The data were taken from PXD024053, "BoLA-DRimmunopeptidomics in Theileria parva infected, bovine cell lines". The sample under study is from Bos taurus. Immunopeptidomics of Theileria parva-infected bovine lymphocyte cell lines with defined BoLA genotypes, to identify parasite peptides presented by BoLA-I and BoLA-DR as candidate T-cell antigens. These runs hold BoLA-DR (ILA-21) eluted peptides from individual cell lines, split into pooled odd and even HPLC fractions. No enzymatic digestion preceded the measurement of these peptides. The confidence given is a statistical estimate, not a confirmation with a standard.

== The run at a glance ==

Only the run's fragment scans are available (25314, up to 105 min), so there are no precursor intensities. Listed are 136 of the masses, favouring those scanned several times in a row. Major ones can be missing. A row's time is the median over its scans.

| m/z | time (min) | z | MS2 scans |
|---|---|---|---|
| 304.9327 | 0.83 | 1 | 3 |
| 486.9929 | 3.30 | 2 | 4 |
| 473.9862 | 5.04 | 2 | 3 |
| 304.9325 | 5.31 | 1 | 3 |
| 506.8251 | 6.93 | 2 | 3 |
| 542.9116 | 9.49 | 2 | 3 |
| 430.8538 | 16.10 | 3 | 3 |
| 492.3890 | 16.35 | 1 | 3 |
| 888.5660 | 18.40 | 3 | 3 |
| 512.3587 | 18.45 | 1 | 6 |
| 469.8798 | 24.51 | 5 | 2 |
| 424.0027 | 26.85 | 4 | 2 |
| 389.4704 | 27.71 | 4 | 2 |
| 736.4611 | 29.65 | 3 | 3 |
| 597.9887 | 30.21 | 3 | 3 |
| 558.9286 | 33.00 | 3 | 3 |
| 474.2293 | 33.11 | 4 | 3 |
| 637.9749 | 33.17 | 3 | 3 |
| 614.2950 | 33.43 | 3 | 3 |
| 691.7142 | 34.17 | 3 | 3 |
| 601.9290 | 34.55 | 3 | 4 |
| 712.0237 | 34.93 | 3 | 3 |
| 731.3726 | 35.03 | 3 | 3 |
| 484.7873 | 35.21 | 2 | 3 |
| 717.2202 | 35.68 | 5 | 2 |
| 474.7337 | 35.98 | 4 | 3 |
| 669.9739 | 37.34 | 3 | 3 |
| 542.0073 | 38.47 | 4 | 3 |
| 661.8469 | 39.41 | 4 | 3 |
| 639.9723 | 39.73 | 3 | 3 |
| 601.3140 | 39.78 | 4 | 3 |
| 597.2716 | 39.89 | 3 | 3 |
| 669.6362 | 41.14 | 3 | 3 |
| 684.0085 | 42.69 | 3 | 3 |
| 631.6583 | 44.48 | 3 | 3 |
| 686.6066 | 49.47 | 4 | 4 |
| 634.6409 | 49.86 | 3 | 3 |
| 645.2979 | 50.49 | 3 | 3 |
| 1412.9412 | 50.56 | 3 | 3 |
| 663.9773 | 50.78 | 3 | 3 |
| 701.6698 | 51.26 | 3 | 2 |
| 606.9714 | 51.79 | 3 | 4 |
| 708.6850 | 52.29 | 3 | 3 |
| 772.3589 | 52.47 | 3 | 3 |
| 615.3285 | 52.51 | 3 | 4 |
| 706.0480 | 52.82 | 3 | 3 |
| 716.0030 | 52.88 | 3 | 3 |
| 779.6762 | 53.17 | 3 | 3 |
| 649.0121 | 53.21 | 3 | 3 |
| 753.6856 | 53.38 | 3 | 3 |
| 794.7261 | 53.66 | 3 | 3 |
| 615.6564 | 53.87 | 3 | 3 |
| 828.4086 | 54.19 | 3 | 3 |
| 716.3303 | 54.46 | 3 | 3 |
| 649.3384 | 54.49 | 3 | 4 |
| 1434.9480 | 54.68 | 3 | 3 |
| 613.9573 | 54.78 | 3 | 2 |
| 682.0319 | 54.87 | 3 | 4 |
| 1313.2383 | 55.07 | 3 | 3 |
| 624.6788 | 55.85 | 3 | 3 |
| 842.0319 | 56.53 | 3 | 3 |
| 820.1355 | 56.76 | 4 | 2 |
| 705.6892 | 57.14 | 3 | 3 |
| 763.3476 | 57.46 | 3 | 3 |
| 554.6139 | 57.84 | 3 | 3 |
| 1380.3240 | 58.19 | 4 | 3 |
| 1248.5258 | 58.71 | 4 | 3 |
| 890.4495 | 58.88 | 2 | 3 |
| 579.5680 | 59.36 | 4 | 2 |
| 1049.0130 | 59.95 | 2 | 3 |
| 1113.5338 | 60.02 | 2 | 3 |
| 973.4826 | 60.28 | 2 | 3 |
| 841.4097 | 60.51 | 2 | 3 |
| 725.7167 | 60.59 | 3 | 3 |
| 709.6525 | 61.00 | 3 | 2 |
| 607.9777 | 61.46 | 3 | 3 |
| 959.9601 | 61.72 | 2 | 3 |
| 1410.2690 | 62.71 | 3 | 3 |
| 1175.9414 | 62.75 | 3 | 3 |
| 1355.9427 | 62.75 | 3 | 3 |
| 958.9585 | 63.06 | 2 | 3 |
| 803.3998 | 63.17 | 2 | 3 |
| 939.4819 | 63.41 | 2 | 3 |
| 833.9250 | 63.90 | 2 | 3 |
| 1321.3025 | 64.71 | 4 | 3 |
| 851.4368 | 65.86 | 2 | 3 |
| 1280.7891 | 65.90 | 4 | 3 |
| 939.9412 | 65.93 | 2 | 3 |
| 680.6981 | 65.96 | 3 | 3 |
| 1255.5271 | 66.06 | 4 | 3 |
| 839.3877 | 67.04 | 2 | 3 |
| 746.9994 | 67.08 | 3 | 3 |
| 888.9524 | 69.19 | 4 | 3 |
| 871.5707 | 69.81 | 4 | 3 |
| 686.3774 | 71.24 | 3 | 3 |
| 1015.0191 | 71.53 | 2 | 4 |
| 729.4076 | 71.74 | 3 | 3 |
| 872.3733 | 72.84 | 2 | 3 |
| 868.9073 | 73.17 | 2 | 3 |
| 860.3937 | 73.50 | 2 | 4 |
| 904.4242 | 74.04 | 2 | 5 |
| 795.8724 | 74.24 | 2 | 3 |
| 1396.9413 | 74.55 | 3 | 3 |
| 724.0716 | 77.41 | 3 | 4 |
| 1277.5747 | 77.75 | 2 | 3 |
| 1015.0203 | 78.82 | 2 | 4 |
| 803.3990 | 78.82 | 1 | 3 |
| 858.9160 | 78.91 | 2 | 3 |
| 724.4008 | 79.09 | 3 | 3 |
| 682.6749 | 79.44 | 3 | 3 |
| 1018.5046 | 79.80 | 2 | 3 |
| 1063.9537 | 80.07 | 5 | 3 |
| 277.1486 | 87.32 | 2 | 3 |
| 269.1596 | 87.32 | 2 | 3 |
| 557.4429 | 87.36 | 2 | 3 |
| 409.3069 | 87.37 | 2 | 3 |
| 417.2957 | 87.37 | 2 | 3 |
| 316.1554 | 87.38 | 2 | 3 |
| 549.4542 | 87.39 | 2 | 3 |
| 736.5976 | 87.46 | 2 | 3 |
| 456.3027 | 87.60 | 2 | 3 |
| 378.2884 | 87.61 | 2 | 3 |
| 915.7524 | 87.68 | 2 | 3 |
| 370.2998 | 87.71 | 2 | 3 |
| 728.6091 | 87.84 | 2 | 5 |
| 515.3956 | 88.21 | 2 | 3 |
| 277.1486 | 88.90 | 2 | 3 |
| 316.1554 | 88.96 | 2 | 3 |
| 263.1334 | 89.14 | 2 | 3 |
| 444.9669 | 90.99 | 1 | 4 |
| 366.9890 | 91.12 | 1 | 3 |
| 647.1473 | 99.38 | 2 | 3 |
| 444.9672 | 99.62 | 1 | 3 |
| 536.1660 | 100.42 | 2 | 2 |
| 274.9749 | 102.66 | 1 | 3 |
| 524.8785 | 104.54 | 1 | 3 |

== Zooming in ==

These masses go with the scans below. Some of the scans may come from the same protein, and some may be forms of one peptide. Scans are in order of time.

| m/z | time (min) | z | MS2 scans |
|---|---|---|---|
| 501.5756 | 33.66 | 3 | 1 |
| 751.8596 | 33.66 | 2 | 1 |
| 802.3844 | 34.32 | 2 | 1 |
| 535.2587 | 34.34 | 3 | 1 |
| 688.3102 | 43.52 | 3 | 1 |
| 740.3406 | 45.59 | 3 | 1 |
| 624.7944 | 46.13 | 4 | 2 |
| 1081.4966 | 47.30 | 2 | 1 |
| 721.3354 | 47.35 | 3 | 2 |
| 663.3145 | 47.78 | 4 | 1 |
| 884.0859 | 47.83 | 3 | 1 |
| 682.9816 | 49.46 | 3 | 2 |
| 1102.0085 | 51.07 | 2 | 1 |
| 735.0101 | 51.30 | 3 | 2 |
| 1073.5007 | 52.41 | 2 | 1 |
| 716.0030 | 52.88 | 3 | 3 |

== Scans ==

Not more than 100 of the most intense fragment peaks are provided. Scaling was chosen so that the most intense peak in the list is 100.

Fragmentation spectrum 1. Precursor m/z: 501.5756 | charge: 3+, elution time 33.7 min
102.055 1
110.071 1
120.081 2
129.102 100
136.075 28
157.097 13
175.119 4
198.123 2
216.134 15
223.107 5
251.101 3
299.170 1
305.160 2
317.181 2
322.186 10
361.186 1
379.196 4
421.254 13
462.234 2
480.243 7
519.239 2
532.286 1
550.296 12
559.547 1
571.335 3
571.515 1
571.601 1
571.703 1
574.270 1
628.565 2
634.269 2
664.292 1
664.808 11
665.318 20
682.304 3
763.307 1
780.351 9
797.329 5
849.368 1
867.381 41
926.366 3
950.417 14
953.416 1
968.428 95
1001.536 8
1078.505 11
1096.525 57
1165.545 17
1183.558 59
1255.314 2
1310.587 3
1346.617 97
Peptide matches: {"GVYSKTSDDEVFR": "99%"}
Peak labels:
102.06	immonium E
120.08	immonium F
129.10	a(2)
136.08	immonium Y
157.10	b(2)
175.12	y(1)
198.12	int. SK-H2O
216.13	int. SK
223.11	int. YS-CO
251.10	int. YS
299.17	int. SKT-H2O
305.16	y(2)-NH3
317.18	int. SKT
322.19	y(2)
361.19	int. YSK-H2O
379.20	int. YSK
421.25	y(3)
480.24	int. YSKT
532.29	y(4)-H2O
550.30	y(4)
664.81	b(12)^2+
665.32	y(5)
780.35	y(6)
849.37	y(7)-H2O
867.38	y(7)
950.42	y(8)-H2O
953.42	b(9)
968.43	y(8)
1078.51	y(9)-H2O
1096.53	y(9)
1165.55	y(10)-H2O
1183.56	y(10)
1310.59	b(12)-H2O
1346.62	y(11)

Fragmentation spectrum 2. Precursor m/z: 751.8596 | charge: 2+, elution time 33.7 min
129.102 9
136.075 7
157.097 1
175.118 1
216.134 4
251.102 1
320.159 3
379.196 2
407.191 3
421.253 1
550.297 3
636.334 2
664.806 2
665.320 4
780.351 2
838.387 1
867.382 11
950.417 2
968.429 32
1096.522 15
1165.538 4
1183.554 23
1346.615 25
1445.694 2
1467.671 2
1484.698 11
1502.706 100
The same neutral mass as scan 1, at another charge and at about the same time. The peaks in common include that scan's y(4), y(5), y(6), y(7), y(8), y(9), y(10) and y(11).
Peptide matches: {"GVYSKTSDDEVFR": "99%"}
Peak labels:
129.10	a(2)
136.08	immonium Y
157.10	b(2)
175.12	y(1)
216.13	int. SK
251.10	int. YS
320.16	b(3)
379.20	a(4)
407.19	b(4)
421.25	y(3)
550.30	y(4)
636.33	b(6)
664.81	b(12)^2+
665.32	y(5)
780.35	y(6)
838.39	b(8)
867.38	y(7)
950.42	y(8)-H2O
968.43	y(8)
1096.52	y(9)
1165.54	y(10)-H2O
1183.55	y(10)
1346.62	y(11)
1445.69	y(12)
1502.71	precursor

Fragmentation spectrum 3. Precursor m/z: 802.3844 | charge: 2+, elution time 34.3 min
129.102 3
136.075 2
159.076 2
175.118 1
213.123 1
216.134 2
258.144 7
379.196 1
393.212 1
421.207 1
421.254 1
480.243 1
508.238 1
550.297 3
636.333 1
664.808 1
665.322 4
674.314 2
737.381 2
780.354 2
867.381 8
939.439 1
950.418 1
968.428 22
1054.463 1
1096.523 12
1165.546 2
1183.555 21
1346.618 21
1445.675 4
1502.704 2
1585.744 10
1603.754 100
Relative to scan 1, the neutral mass is about 101.05 Da heavier. The peaks in common include scan 1's y(4), y(5), y(6), y(7), y(8), y(9), y(10) and y(11). Moved by the same mass: scan 1's b(2) to 258.14 (b(3) here), b(9) to 1054.46 (b(10) here).
Peptide matches: {"TGVYSKTSDDEVFR": "99%"}
Peak labels:
136.08	immonium Y
159.08	b(2)
175.12	y(1)
216.13	int. SK
258.14	b(3)
379.20	int. YSK
393.21	a(4)
421.21	b(4)
421.25	y(3)
480.24	a(5)
508.24	b(5)
550.30	y(4)
636.33	b(6)
664.81	y(11)-H2O^2+
665.32	y(5)
737.38	b(7)
780.35	y(6)
867.38	y(7)
939.44	b(9)
950.42	y(8)-H2O
968.43	y(8)
1054.46	b(10)
1096.52	y(9)
1165.55	y(10)-H2O
1183.56	y(10)
1346.62	y(11)
1445.68	y(12)
1502.70	y(13)
1603.75	precursor

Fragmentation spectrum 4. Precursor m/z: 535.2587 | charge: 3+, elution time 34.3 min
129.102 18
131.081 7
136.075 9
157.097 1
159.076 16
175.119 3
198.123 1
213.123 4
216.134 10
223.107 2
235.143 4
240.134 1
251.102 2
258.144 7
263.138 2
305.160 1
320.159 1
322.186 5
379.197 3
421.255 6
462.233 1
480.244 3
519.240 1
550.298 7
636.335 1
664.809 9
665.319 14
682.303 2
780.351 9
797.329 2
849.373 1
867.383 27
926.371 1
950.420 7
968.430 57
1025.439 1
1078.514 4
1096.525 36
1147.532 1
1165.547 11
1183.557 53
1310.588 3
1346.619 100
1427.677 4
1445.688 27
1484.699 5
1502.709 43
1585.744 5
The same neutral mass as scan 3, at another charge and at about the same time. Recurring here: scan 3's y(6), y(7), y(8), y(9), y(10), y(11), y(12) and y(13).
Peptide matches: {"TGVYSKTSDDEVFR": "99%"}
Peak labels:
129.10	int. GV-CO
131.08	a(2)
136.08	immonium Y
157.10	int. GV
159.08	b(2)
175.12	y(1)
198.12	int. SK-H2O
216.13	int. SK
223.11	int. YS-CO
235.14	int. VY-CO
240.13	b(3)-H2O
251.10	int. YS
258.14	b(3)
263.14	int. VY
305.16	y(2)-NH3
320.16	int. GVY
322.19	y(2)
379.20	int. YSK
421.26	y(3)
480.24	int. YSKT
550.30	y(4)
636.34	b(6)
664.81	y(11)-H2O^2+
665.32	y(5)
780.35	y(6)
849.37	y(7)-H2O
867.38	y(7)
950.42	y(8)-H2O
968.43	y(8)
1078.51	y(9)-H2O
1096.53	y(9)
1165.55	y(10)-H2O
1183.56	y(10)
1346.62	y(11)
1427.68	y(12)-H2O
1445.69	y(12)
1484.70	y(13)-H2O
1502.71	y(13)

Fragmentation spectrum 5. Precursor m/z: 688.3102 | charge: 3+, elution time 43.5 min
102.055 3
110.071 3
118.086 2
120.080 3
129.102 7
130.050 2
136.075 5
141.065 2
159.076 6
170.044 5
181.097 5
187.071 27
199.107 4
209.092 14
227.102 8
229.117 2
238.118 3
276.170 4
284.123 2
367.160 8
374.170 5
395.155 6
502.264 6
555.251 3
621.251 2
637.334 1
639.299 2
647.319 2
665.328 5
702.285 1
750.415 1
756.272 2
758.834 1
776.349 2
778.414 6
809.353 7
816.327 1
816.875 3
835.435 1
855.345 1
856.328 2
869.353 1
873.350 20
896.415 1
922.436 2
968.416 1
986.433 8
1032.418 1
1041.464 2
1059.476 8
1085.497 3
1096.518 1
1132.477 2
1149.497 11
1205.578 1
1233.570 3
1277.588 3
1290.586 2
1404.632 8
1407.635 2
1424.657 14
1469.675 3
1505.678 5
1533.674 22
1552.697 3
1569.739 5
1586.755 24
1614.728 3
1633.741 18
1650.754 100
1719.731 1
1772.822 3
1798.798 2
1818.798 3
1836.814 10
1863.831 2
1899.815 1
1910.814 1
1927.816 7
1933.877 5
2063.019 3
Peptide matches: {"EPGEPEFKYIGNM[+15.9949]HGNEV": "99%"}
Peak labels:
102.06	a(1)
110.07	immonium H
118.09	y(1)
120.08	immonium F
136.08	immonium Y
159.08	int. GE-CO
187.07	int. GE
199.11	a(2)
209.09	b(2)-H2O
227.10	b(2)
229.12	y(2)-H2O
276.17	int. FK
284.12	b(3)
374.17	int. PEF
395.16	b(4)-H2O
502.26	int. PEFK
555.25	y(5)
621.25	b(6)-H2O
639.30	y(11)^2+
665.33	int. PEFKY
702.29	y(6)
778.41	int. PEFKYI
809.35	y(8)-CH4SO
816.33	y(7)
816.88	y(14)-H2O^2+
855.35	y(8)-H2O
856.33	y(8)-NH3
873.35	y(8)
896.42	b(8)-H2O
922.44	y(9)-CH4SO
968.42	y(9)-H2O
986.43	y(9)
1059.48	b(9)-H2O
1085.50	y(10)-CH4SO
1132.48	y(10)-NH3
1149.50	y(10)
1277.59	y(11)
1407.64	y(12)-NH3
1424.66	y(12)
1586.76	y(14)-CH4SO
1633.74	y(14)-NH3
1650.75	y(14)
1772.82	y(16)-CH4SO
1818.80	y(16)-H2O
1836.81	y(16)
1927.82	b(17)-H2O
1933.88	y(17)

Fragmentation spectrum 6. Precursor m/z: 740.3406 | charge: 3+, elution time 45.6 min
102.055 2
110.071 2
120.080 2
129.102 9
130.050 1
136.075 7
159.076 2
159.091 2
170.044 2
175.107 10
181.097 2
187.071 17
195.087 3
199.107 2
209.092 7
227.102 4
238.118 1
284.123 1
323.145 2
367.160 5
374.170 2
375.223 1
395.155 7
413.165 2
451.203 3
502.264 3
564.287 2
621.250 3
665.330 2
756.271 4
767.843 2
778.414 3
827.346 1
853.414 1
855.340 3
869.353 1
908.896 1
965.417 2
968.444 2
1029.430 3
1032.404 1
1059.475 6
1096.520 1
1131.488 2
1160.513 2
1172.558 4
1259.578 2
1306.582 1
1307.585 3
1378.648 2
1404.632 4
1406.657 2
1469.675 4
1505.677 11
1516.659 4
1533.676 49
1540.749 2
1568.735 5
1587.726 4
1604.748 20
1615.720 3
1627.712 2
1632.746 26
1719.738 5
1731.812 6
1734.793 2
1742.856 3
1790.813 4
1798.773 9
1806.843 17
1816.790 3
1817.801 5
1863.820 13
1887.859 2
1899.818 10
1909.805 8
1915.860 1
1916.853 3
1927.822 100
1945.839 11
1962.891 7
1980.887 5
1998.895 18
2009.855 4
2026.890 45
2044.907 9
Compared with scan 5, the neutral mass is about 156.09 Da heavier. Recurring here: scan 5's b(2) and b(3). Shifted by that mass: that scan's y(8) to 1029.43 (y(10) here), y(14) to 1806.84 (y(16) here).
Peptide matches: {"EPGEPEFKYIGNM[+15.9949]HGNEVVG": "90%"}
Peak labels:
102.06	a(1)
110.07	immonium H
120.08	immonium F
136.08	immonium Y
159.08	int. GE-CO
175.11	y(2)
187.07	int. GE
195.09	int. HG
199.11	a(2)
209.09	b(2)-H2O
227.10	b(2)
284.12	b(3)
374.17	int. PEF
395.16	b(4)-H2O
413.17	b(4)
502.26	int. PEFK
621.25	b(6)-H2O
665.33	int. PEFKY
778.41	int. PEFKYI
908.90	b(16)^2+
968.44	y(17)^2+
1029.43	y(10)
1059.48	b(9)-H2O
1172.56	b(10)-H2O
1627.71	b(14)-H2O
1798.77	b(16)-H2O
1806.84	y(16)
1816.79	b(16)
1817.80	b(16) iso1
1927.82	b(17)-H2O
1945.84	b(17)
2026.89	b(18)-H2O
2044.91	b(18)

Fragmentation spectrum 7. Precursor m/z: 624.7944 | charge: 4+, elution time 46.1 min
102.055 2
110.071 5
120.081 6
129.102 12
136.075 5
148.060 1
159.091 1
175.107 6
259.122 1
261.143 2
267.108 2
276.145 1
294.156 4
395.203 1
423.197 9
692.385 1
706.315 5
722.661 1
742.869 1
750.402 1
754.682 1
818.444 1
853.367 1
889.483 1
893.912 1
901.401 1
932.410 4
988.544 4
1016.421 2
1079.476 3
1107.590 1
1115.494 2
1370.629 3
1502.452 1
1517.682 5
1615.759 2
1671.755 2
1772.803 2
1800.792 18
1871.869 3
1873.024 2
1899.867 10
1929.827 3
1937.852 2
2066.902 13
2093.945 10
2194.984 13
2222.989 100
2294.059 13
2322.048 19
Against scan 6, this peptide measures about 277.15 Da heavier. The peaks in common include scan 6's y(2). Shifted by that mass: that scan's b(16) to 2093.95 (b(19) here), b(17) to 2222.99 (b(20) here), b(18) to 2322.05 (b(21) here).
Peptide matches: {"GVHEPGEPEFKYIGNMHGNEVVG": "90%"}
Peak labels:
102.06	immonium E
110.07	immonium H
120.08	immonium F
129.10	a(2)
136.08	immonium Y
175.11	y(2)
267.11	int. HE
276.15	b(3)-H2O
294.16	b(3)
395.20	a(4)
423.20	b(4)
706.32	b(7)
932.41	b(9)
1079.48	b(10)
1370.63	b(12)
2093.95	b(19)
2194.98	a(20)
2222.99	b(20)
2294.06	a(21)
2322.05	b(21)

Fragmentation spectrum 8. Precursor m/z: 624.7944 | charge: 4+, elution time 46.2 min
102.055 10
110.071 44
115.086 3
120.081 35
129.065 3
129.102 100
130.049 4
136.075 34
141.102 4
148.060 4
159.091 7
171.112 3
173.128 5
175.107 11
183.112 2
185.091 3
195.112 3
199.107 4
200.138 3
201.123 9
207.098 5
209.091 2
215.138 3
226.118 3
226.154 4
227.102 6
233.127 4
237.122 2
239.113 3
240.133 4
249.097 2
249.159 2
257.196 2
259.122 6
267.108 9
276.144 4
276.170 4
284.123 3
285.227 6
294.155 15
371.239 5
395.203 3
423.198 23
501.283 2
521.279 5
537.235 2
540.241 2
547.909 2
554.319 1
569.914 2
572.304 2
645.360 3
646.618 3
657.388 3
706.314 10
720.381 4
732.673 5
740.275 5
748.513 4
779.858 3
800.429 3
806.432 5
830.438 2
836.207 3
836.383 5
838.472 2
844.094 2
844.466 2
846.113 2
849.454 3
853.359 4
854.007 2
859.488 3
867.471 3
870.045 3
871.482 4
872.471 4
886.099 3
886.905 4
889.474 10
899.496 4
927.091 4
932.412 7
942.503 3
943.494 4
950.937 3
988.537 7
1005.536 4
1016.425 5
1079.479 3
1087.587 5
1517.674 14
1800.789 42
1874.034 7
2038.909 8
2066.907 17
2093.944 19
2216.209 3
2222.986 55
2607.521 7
The same precursor as scan 7 and at about the same time. The peaks in common include that scan's b(3), b(4), b(7), b(9), b(10), b(19), b(20) and y(2).
Peptide matches: {"GVHEPGEPEFKYIGNMHGNEVVG": "90%"}
Peak labels:
102.06	immonium E
110.07	immonium H
120.08	immonium F
129.10	a(2)
136.08	immonium Y
171.11	int. IG
175.11	y(2)
199.11	int. EP-CO
209.09	int. EP-H2O
227.10	int. EP
239.11	int. HE-CO
249.10	int. HE-H2O
267.11	int. HE
276.14	b(3)-H2O
276.17	int. FK
284.12	int. EPG
294.16	b(3)
395.20	a(4)
423.20	b(4)
540.24	b(10)^2+
706.31	b(7)
932.41	b(9)
1079.48	b(10)
2093.94	b(19)
2222.99	b(20)

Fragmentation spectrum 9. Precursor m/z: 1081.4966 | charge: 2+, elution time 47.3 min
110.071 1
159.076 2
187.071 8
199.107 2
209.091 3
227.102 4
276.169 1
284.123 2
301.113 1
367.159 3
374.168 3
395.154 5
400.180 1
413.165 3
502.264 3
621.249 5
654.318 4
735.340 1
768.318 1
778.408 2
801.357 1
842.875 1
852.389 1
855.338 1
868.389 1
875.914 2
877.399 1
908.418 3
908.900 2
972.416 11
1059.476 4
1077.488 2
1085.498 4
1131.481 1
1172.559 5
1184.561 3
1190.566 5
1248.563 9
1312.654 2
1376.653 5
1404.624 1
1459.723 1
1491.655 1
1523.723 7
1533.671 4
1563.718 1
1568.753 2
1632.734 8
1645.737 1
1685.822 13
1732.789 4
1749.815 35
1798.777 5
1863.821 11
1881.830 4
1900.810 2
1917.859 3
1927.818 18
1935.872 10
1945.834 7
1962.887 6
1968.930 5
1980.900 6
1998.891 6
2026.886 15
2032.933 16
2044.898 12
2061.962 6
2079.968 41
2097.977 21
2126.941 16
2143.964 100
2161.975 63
Relative to scan 6, this peptide measures about 57.02 Da lighter. Shared peaks include that scan's b(2), b(3), b(4), b(16)^2+, b(17) and b(18). Moved by the same mass: that scan's y(10) to 972.42 (y(9) here), y(16) to 1749.82 (y(15) here).
Peptide matches: {"EPGEPEFKYIGNM[+15.9949]HGNEVV": "99%"}
Peak labels:
110.07	immonium H
199.11	a(2)
209.09	b(2)-H2O
227.10	b(2)
284.12	b(3)
301.11	int. GNE
374.17	int. PEF
395.15	b(4)-H2O
400.18	int. GNEV
413.17	b(4)
502.26	int. PEFK
621.25	b(6)-H2O
654.32	y(6)
768.32	b(7)-H2O
778.41	int. PEFKYI
801.36	y(7)
842.88	b(15)-H2O^2+
908.42	y(9)-CH4SO
908.90	b(16)^2+
972.42	y(9)
1059.48	b(9)-H2O
1077.49	b(9)
1085.50	y(10)
1172.56	b(10)-H2O
1184.56	y(11)-CH4SO
1190.57	b(10)
1248.56	y(11)
1312.65	y(12)-CH4SO
1376.65	y(12)
1459.72	y(13)-CH4SO
1523.72	y(13)
1645.74	b(14)
1685.82	y(15)-CH4SO
1732.79	y(15)-NH3
1749.82	y(15)
1798.78	b(16)-H2O
1881.83	b(17)-CH4SO
1917.86	y(17)-H2O
1927.82	b(17)-H2O
1935.87	y(17)
1945.83	b(17)
1968.93	y(18)-CH4SO
1980.90	b(18)-CH4SO
2026.89	b(18)-H2O
2032.93	y(18)
2044.90	b(18)
2161.98	precursor

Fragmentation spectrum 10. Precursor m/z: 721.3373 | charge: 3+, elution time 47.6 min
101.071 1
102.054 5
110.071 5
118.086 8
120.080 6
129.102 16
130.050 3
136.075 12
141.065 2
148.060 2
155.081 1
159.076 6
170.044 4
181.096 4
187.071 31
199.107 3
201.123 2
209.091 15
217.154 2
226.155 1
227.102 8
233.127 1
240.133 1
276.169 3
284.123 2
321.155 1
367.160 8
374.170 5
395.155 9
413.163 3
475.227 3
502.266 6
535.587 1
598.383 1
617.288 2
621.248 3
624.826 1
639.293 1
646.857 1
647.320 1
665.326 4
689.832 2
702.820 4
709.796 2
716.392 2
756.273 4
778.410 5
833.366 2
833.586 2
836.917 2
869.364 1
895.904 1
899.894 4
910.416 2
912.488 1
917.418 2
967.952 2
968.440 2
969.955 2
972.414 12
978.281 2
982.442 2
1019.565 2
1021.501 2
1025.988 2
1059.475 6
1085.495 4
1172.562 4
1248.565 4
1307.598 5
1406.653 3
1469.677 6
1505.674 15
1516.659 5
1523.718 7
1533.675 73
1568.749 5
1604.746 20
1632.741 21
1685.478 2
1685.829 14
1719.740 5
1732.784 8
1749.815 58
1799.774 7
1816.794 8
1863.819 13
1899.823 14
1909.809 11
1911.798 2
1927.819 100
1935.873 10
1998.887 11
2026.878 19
Same neutral mass as scan 9, in a different charge state and at about the same time. Shared peaks include scan 9's b(3), b(4), y(9), y(10), y(11), y(13), y(15) and y(17).
Peptide matches: {"EPGEPEFKYIGNM[+15.9949]HGNEVV": "99%"}
Peak labels:
102.05	a(1)
110.07	immonium H
118.09	y(1)
120.08	immonium F
136.08	immonium Y
155.08	int. PG
159.08	int. GE-CO
187.07	int. GE
199.11	a(2)
209.09	b(2)-H2O
217.15	y(2)
227.10	b(2)
276.17	int. FK
284.12	b(3)
374.17	int. PEF
395.16	b(4)-H2O
413.16	b(4)
502.27	int. PEFK
621.25	b(6)-H2O
665.33	int. PEFKY
778.41	int. PEFKYI
899.89	b(16)-H2O^2+
968.44	y(17)^2+
972.41	y(9)
1021.50	y(10)-CH4SO
1059.48	b(9)-H2O
1085.50	y(10)
1172.56	b(10)-H2O
1248.57	y(11)
1523.72	y(13)
1732.78	y(15)-NH3
1749.82	y(15)
1799.77	b(16)-NH3
1816.79	b(16)
1927.82	b(17)-H2O
1935.87	y(17)
2026.88	b(18)-H2O

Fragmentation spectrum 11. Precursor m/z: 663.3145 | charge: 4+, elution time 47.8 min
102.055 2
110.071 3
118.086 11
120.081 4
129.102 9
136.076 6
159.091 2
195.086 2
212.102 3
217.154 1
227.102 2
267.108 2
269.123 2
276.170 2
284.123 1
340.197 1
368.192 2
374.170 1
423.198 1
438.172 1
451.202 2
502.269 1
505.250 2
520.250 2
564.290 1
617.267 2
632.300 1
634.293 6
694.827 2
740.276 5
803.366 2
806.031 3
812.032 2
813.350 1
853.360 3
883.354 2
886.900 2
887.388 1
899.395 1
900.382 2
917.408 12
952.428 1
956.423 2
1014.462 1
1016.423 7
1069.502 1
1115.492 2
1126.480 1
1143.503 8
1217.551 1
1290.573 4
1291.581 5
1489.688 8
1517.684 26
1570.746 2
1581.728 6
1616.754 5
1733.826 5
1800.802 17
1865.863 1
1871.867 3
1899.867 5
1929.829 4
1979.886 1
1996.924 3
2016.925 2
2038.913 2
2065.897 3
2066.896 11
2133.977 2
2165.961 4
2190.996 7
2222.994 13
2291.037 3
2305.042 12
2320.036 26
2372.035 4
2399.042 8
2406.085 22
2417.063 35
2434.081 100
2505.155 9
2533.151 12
Relative to scan 10, the neutral mass is about 488.24 Da heavier. Recurring here: scan 10's y(1) and y(2). Moved by the same mass: scan 10's b(16) to 2305.04 (b(21) here).
Peptide matches: {"NPGVHEPGEPEFKYIGNMHGNEVV": "99%"}
Peak labels:
102.06	immonium E
110.07	immonium H
118.09	y(1)
120.08	immonium F
136.08	immonium Y
195.09	int. HG
212.10	b(2)
217.15	y(2)
227.10	int. EP
267.11	int. HE
269.12	b(3)
276.17	int. FK
284.12	int. EPG
340.20	a(4)
368.19	b(4)
374.17	int. PEF
423.20	int. GVHE
438.17	int. HGNE
505.25	b(5)
520.25	int. PGVHE
617.27	b(6)-NH3
634.29	b(6)
812.03	b(22)^3+
899.40	y(8)
900.38	b(9)-NH3
917.41	b(9)
956.42	y(9)
1014.46	b(10)
1069.50	y(10)
1126.48	b(11)-NH3
1143.50	b(11)
1217.55	b(22)^2+
1290.57	b(12)
1291.58	b(12) iso1
1581.73	b(14)
1733.83	y(15)
1865.86	b(17)
1979.89	b(18)-NH3
1996.92	b(18)
2016.93	y(18)
2133.98	b(19)
2191.00	b(20)
2305.04	b(21)
2406.09	a(22)
2417.06	b(22)-NH3
2434.08	b(22)
2505.16	a(23)
2533.15	b(23)

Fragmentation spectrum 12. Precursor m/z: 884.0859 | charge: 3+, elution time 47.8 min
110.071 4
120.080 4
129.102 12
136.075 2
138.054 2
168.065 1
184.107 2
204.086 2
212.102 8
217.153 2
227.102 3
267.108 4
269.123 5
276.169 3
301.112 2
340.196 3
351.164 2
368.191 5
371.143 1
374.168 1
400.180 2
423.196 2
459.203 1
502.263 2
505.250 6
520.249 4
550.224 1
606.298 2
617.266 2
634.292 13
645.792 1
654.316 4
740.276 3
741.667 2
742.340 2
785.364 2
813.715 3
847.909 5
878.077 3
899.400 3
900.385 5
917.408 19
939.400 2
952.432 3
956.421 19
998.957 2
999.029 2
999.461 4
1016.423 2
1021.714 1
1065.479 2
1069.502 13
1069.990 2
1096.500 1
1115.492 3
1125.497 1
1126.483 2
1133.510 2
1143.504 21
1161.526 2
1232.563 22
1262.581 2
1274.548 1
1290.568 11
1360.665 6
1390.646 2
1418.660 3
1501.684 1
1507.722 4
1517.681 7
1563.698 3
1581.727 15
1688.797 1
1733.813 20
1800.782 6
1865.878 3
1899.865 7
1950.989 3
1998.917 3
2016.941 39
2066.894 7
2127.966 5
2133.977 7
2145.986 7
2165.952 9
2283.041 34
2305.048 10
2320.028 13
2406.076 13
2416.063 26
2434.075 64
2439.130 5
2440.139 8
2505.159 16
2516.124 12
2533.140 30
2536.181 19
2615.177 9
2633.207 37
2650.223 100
The same neutral mass as scan 11, in a different charge state and at about the same time. Shared peaks include scan 11's b(22), b(23), y(2), y(8), y(9), y(10), y(15) and y(18).
Peptide matches: {"NPGVHEPGEPEFKYIGNMHGNEVV": "99%"}
Peak labels:
110.07	immonium H
120.08	immonium F
136.08	immonium Y
184.11	a(2)
212.10	b(2)
217.15	y(2)
227.10	int. EP
267.11	int. HE
269.12	b(3)
276.17	int. FK
301.11	int. GNE
340.20	a(4)
351.16	b(4)-NH3
368.19	b(4)
374.17	int. PEF
400.18	int. GNEV
423.20	int. GVHE
459.20	b(9)^2+
502.26	int. PEFK
505.25	b(5)
520.25	int. PGVHE
606.30	a(6)
617.27	b(6)-NH3
634.29	b(6)
645.79	b(12)^2+
654.32	y(6)
785.36	y(7)
813.72	y(22)^3+
847.91	b(15)^2+
878.08	precursor-H2O^3+
899.40	y(8)
900.39	b(9)-NH3
917.41	b(9)
939.40	y(9)-NH3
956.42	y(9)
998.96	b(18)^2+
999.46	b(18)^2+ iso1
1069.50	y(10)
1125.50	b(11)-H2O
1126.48	b(11)-NH3
1133.51	y(20)-NH3^2+
1143.50	b(11)
1232.56	y(11)
1262.58	a(12)
1290.57	b(12)
1360.67	y(12)
1418.66	b(13)
1507.72	y(13)
1563.70	b(14)-H2O
1581.73	b(14)
1733.81	y(15)
1865.88	b(17)
1998.92	y(18)-H2O
2016.94	y(18)
2127.97	y(19)-H2O
2133.98	b(19)
2145.99	y(19)
2283.04	y(20)
2305.05	b(21)
2406.08	a(22)
2416.06	b(22)-H2O
2434.08	b(22)
2439.13	y(22)
2440.14	y(22) iso1
2505.16	a(23)
2516.12	b(23)-NH3
2533.14	b(23)
2536.18	y(23)
2650.22	precursor

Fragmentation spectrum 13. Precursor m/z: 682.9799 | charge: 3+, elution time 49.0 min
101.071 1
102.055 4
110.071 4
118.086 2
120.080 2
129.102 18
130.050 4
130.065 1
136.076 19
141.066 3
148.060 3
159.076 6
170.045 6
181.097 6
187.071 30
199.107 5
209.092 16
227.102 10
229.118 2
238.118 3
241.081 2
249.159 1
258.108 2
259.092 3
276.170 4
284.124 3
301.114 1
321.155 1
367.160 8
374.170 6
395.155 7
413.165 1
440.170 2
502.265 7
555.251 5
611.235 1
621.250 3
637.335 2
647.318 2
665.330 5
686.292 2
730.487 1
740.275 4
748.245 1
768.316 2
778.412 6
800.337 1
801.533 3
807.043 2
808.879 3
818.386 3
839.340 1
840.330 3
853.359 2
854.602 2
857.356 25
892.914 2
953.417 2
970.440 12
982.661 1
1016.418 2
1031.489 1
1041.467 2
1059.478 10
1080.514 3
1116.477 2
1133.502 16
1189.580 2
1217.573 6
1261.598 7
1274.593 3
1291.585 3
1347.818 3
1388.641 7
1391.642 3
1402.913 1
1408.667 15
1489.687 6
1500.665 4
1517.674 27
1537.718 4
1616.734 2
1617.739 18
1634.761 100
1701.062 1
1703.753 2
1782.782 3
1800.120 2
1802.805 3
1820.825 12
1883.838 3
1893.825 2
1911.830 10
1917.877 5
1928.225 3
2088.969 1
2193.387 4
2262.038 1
Compared with scan 5, this peptide measures about 15.99 Da lighter. Recurring here: scan 5's b(2), b(3), y(1) and y(5). Moved by the same mass: scan 5's y(6) to 686.29, y(7) to 800.34, y(8) to 857.36, y(9) to 970.44, y(10) to 1133.50.
Peptide matches: {"EPGEPEFKYIGNMHGNEV": "99%"}
Peak labels:
102.06	a(1)
110.07	immonium H
118.09	y(1)
120.08	immonium F
136.08	immonium Y
159.08	int. GE-CO
187.07	int. GE
199.11	a(2)
209.09	b(2)-H2O
227.10	b(2)
229.12	y(2)-H2O
276.17	int. FK
284.12	b(3)
301.11	int. GNE
374.17	int. PEF
395.16	b(4)-H2O
413.17	b(4)
440.17	int. GNMH
502.27	int. PEFK
555.25	y(5)
621.25	b(6)-H2O
665.33	int. PEFKY
686.29	y(6)
768.32	b(7)-H2O
778.41	int. PEFKYI
800.34	y(7)
808.88	y(14)-H2O^2+
839.34	y(8)-H2O
840.33	y(8)-NH3
857.36	y(8)
953.42	y(9)-NH3
970.44	y(9)
1059.48	b(9)-H2O
1116.48	y(10)-NH3
1133.50	y(10)
1261.60	y(11)
1391.64	y(12)-NH3
1408.67	y(12)
1537.72	y(13)
1617.74	y(14)-NH3
1634.76	y(14)
1782.78	b(16)-H2O
1802.81	y(16)-H2O
1820.83	y(16)
1911.83	b(17)-H2O
1917.88	y(17)

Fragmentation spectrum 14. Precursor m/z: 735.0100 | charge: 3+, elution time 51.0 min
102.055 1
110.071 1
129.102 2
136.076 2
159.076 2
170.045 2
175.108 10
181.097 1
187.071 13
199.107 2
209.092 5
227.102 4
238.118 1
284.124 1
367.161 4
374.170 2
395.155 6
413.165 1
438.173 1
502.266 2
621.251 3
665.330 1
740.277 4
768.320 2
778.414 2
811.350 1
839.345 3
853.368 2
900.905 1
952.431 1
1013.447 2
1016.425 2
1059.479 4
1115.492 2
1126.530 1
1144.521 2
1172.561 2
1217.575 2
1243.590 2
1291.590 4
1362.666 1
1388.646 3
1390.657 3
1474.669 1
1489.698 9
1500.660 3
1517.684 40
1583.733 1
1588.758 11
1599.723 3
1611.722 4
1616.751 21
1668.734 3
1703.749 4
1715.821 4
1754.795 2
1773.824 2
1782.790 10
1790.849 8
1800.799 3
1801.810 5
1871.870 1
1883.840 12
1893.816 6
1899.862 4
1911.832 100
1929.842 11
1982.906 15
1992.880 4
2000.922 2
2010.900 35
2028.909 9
Relative to scan 6, this peptide measures about 15.99 Da lighter. Recurring here: that scan's b(2), b(3), b(4) and y(2). Moved by the same mass, divided by the ion's charge: that scan's b(16) to 1800.80, b(16)^2+ to 900.91, b(17) to 1929.84, b(18) to 2028.91, y(10) to 1013.45.
Peptide matches: {"EPGEPEFKYIGNMHGNEVVG": "90%"}
Peak labels:
102.06	a(1)
110.07	immonium H
136.08	immonium Y
159.08	int. GE-CO
175.11	y(2)
187.07	int. GE
199.11	a(2)
209.09	b(2)-H2O
227.10	b(2)
284.12	b(3)
374.17	int. PEF
395.16	b(4)-H2O
413.17	b(4)
438.17	int. HGNE
502.27	int. PEFK
621.25	b(6)-H2O
665.33	int. PEFKY
768.32	b(7)-H2O
778.41	int. PEFKYI
900.91	b(16)^2+
1013.45	y(10)
1059.48	b(9)-H2O
1126.53	y(11)
1172.56	b(10)-H2O
1474.67	b(13)-H2O
1611.72	b(14)-H2O
1668.73	b(15)-H2O
1773.82	y(16)-NH3
1782.79	b(16)-H2O
1790.85	y(16)
1800.80	b(16)
1801.81	b(16) iso1
1911.83	b(17)-H2O
1929.84	b(17)
2000.92	a(18)
2010.90	b(18)-H2O
2028.91	b(18)

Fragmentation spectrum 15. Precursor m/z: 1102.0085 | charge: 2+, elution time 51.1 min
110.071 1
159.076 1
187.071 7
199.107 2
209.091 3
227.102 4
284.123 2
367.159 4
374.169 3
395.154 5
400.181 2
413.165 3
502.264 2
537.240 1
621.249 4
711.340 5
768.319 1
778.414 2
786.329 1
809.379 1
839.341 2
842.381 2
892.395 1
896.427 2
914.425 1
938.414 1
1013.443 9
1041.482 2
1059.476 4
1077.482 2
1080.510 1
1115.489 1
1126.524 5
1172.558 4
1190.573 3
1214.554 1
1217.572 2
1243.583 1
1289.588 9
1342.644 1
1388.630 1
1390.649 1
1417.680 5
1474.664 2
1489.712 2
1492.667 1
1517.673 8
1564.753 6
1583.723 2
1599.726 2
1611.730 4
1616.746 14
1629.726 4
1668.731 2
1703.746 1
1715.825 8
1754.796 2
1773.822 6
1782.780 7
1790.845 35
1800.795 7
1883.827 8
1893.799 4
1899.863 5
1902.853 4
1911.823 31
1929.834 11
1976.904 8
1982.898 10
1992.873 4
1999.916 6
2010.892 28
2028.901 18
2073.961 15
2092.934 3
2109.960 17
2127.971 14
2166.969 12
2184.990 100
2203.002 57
Same neutral mass as scan 14, at another charge and at about the same time. Recurring here: scan 14's b(3), b(4), b(16), b(17), b(18), y(10), y(11) and y(16).
Peptide matches: {"EPGEPEFKYIGNMHGNEVVG": "99%"}
Peak labels:
110.07	immonium H
159.08	int. GE-CO
187.07	int. GE
199.11	a(2)
209.09	b(2)-H2O
227.10	b(2)
284.12	b(3)
374.17	int. PEF
395.15	b(4)-H2O
400.18	int. GNEV
413.17	b(4)
502.26	int. PEFK
621.25	b(6)-H2O
711.34	y(7)
768.32	b(7)-H2O
778.41	int. PEFKYI
786.33	b(7)
842.38	y(8)
892.40	b(16)-NH3^2+
914.43	b(8)
938.41	y(9)-H2O
1013.44	y(10)
1059.48	b(9)-H2O
1077.48	b(9)
1126.52	y(11)
1172.56	b(10)-H2O
1190.57	b(10)
1289.59	y(12)
1417.68	y(13)
1474.66	b(13)-H2O
1492.67	b(13)
1564.75	y(14)
1611.73	b(14)-H2O
1629.73	b(14)
1668.73	b(15)-H2O
1773.82	y(16)-NH3
1782.78	b(16)-H2O
1790.85	y(16)
1800.80	b(16)
1902.85	y(17)-NH3
1911.82	b(17)-H2O
1929.83	b(17)
1976.90	y(18)
2010.89	b(18)-H2O
2028.90	b(18)
2073.96	y(19)
2109.96	b(19)-H2O
2127.97	b(19)
2203.00	precursor

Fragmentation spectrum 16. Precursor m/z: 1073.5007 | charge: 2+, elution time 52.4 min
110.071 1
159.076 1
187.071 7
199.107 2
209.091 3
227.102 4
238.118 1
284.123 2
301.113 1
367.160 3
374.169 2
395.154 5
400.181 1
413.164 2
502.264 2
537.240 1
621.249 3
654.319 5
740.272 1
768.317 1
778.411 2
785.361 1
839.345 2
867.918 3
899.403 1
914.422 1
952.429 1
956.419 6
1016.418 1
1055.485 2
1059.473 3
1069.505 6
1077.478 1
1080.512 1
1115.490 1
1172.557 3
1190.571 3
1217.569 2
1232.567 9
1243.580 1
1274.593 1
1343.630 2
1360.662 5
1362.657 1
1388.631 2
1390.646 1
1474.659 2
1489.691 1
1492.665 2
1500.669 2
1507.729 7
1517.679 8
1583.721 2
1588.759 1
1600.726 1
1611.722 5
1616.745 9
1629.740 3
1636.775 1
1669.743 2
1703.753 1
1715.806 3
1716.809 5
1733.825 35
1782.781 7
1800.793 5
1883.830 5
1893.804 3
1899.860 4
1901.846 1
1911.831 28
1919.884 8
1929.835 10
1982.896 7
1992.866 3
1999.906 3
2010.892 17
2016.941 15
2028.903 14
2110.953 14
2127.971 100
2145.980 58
Against scan 9, this peptide measures about 15.99 Da lighter. The peaks in common include scan 9's b(2), b(3), b(4), b(9), b(10) and y(6). Moved by the same mass: scan 9's b(14) to 1629.74, b(17) to 1929.84, b(18) to 2028.90, y(7) to 785.36, y(9) to 956.42.
Peptide matches: {"EPGEPEFKYIGNMHGNEVV": "99%"}
Peak labels:
110.07	immonium H
159.08	int. GE-CO
187.07	int. GE
199.11	a(2)
209.09	b(2)-H2O
227.10	b(2)
284.12	b(3)
301.11	int. GNE
374.17	int. PEF
395.15	b(4)-H2O
400.18	int. GNEV
413.16	b(4)
502.26	int. PEFK
621.25	b(6)-H2O
654.32	y(6)
768.32	b(7)-H2O
778.41	int. PEFKYI
785.36	y(7)
899.40	y(8)
914.42	b(8)
956.42	y(9)
1059.47	b(9)-H2O
1069.51	y(10)
1077.48	b(9)
1172.56	b(10)-H2O
1190.57	b(10)
1232.57	y(11)
1343.63	b(12)-H2O
1360.66	y(12)
1474.66	b(13)-H2O
1492.67	b(13)
1507.73	y(13)
1611.72	b(14)-H2O
1629.74	b(14)
1636.78	y(14)
1715.81	y(15)-H2O
1716.81	y(15)-NH3
1733.83	y(15)
1782.78	b(16)-H2O
1800.79	b(16)
1901.85	a(17)
1911.83	b(17)-H2O
1919.88	y(17)
1929.84	b(17)
1999.91	y(18)-NH3
2010.89	b(18)-H2O
2016.94	y(18)
2028.90	b(18)
2145.98	precursor

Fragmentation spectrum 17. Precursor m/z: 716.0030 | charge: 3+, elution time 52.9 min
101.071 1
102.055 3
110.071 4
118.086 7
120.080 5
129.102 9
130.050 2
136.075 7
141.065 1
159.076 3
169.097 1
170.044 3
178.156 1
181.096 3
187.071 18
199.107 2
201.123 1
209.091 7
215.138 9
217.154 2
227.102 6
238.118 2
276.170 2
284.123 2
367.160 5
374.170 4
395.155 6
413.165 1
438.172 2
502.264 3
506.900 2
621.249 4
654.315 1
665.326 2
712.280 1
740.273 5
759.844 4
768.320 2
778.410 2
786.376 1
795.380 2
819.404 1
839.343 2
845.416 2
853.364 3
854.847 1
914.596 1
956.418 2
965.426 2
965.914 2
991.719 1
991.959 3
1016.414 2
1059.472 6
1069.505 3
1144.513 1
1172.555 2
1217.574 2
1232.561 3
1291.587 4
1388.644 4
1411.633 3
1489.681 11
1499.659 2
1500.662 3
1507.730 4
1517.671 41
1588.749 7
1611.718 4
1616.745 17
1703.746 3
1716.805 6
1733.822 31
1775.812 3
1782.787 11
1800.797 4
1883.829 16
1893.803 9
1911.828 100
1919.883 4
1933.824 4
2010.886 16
The same neutral mass as scan 16, at another charge and at about the same time. The peaks in common include scan 16's b(16), y(6), y(9), y(10), y(11), y(13), y(15) and y(17).
Peptide matches: {"EPGEPEFKYIGNMHGNEVV": "99%"}
Peak labels:
102.06	a(1)
110.07	immonium H
118.09	y(1)
120.08	immonium F
136.08	immonium Y
159.08	int. GE-CO
187.07	int. GE
199.11	a(2)
209.09	b(2)-H2O
217.15	y(2)
227.10	b(2)
276.17	int. FK
284.12	b(3)
374.17	int. PEF
395.16	b(4)-H2O
413.17	b(4)
438.17	int. HGNE
502.26	int. PEFK
621.25	b(6)-H2O
654.32	y(6)
665.33	int. PEFKY
768.32	b(7)-H2O
778.41	int. PEFKYI
956.42	y(9)
965.43	b(17)^2+
1059.47	b(9)-H2O
1069.51	y(10)
1172.56	b(10)-H2O
1232.56	y(11)
1507.73	y(13)
1611.72	b(14)-H2O
1716.81	y(15)-NH3
1733.82	y(15)
1782.79	b(16)-H2O
1800.80	b(16)
1911.83	b(17)-H2O
1919.88	y(17)
2010.89	b(18)-H2O

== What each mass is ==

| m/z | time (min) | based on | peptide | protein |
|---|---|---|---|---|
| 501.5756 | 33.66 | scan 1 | GVYSKTSDDEVFR | CPD |
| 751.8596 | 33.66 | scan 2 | GVYSKTSDDEVFR | CPD |
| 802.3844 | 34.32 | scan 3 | TGVYSKTSDDEVFR | CPD |
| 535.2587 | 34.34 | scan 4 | TGVYSKTSDDEVFR | CPD |
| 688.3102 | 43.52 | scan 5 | EPGEPEFKYIGNM[+15.9949]HGNEV | CPD |
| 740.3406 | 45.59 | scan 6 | EPGEPEFKYIGNM[+15.9949]HGNEVVG | CPD |
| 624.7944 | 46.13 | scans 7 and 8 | GVHEPGEPEFKYIGNMHGNEVVG | CPD |
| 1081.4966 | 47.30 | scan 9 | EPGEPEFKYIGNM[+15.9949]HGNEVV | CPD |
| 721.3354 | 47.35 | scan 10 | EPGEPEFKYIGNM[+15.9949]HGNEVV | CPD |
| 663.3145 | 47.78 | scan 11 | NPGVHEPGEPEFKYIGNMHGNEVV | CPD |
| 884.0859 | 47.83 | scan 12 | NPGVHEPGEPEFKYIGNMHGNEVV | CPD |
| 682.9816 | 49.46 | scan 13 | EPGEPEFKYIGNMHGNEV | CPD |
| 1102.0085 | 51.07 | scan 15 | EPGEPEFKYIGNMHGNEVVG | CPD |
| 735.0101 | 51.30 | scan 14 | EPGEPEFKYIGNMHGNEVVG | CPD |
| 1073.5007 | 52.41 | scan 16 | EPGEPEFKYIGNMHGNEVV | CPD |
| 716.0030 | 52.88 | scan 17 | EPGEPEFKYIGNMHGNEVV | CPD |

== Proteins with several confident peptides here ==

- Scans 1, 2, 3, 4, 5, 6, 7, 8, 9, 10, 11, 12, 13, 14, 15, 16 and 17: 7 peptides of Carboxypeptidase D (CPD, E1BLR9). These scans cover residues 275-288 and 545-569 of its 1377 residues.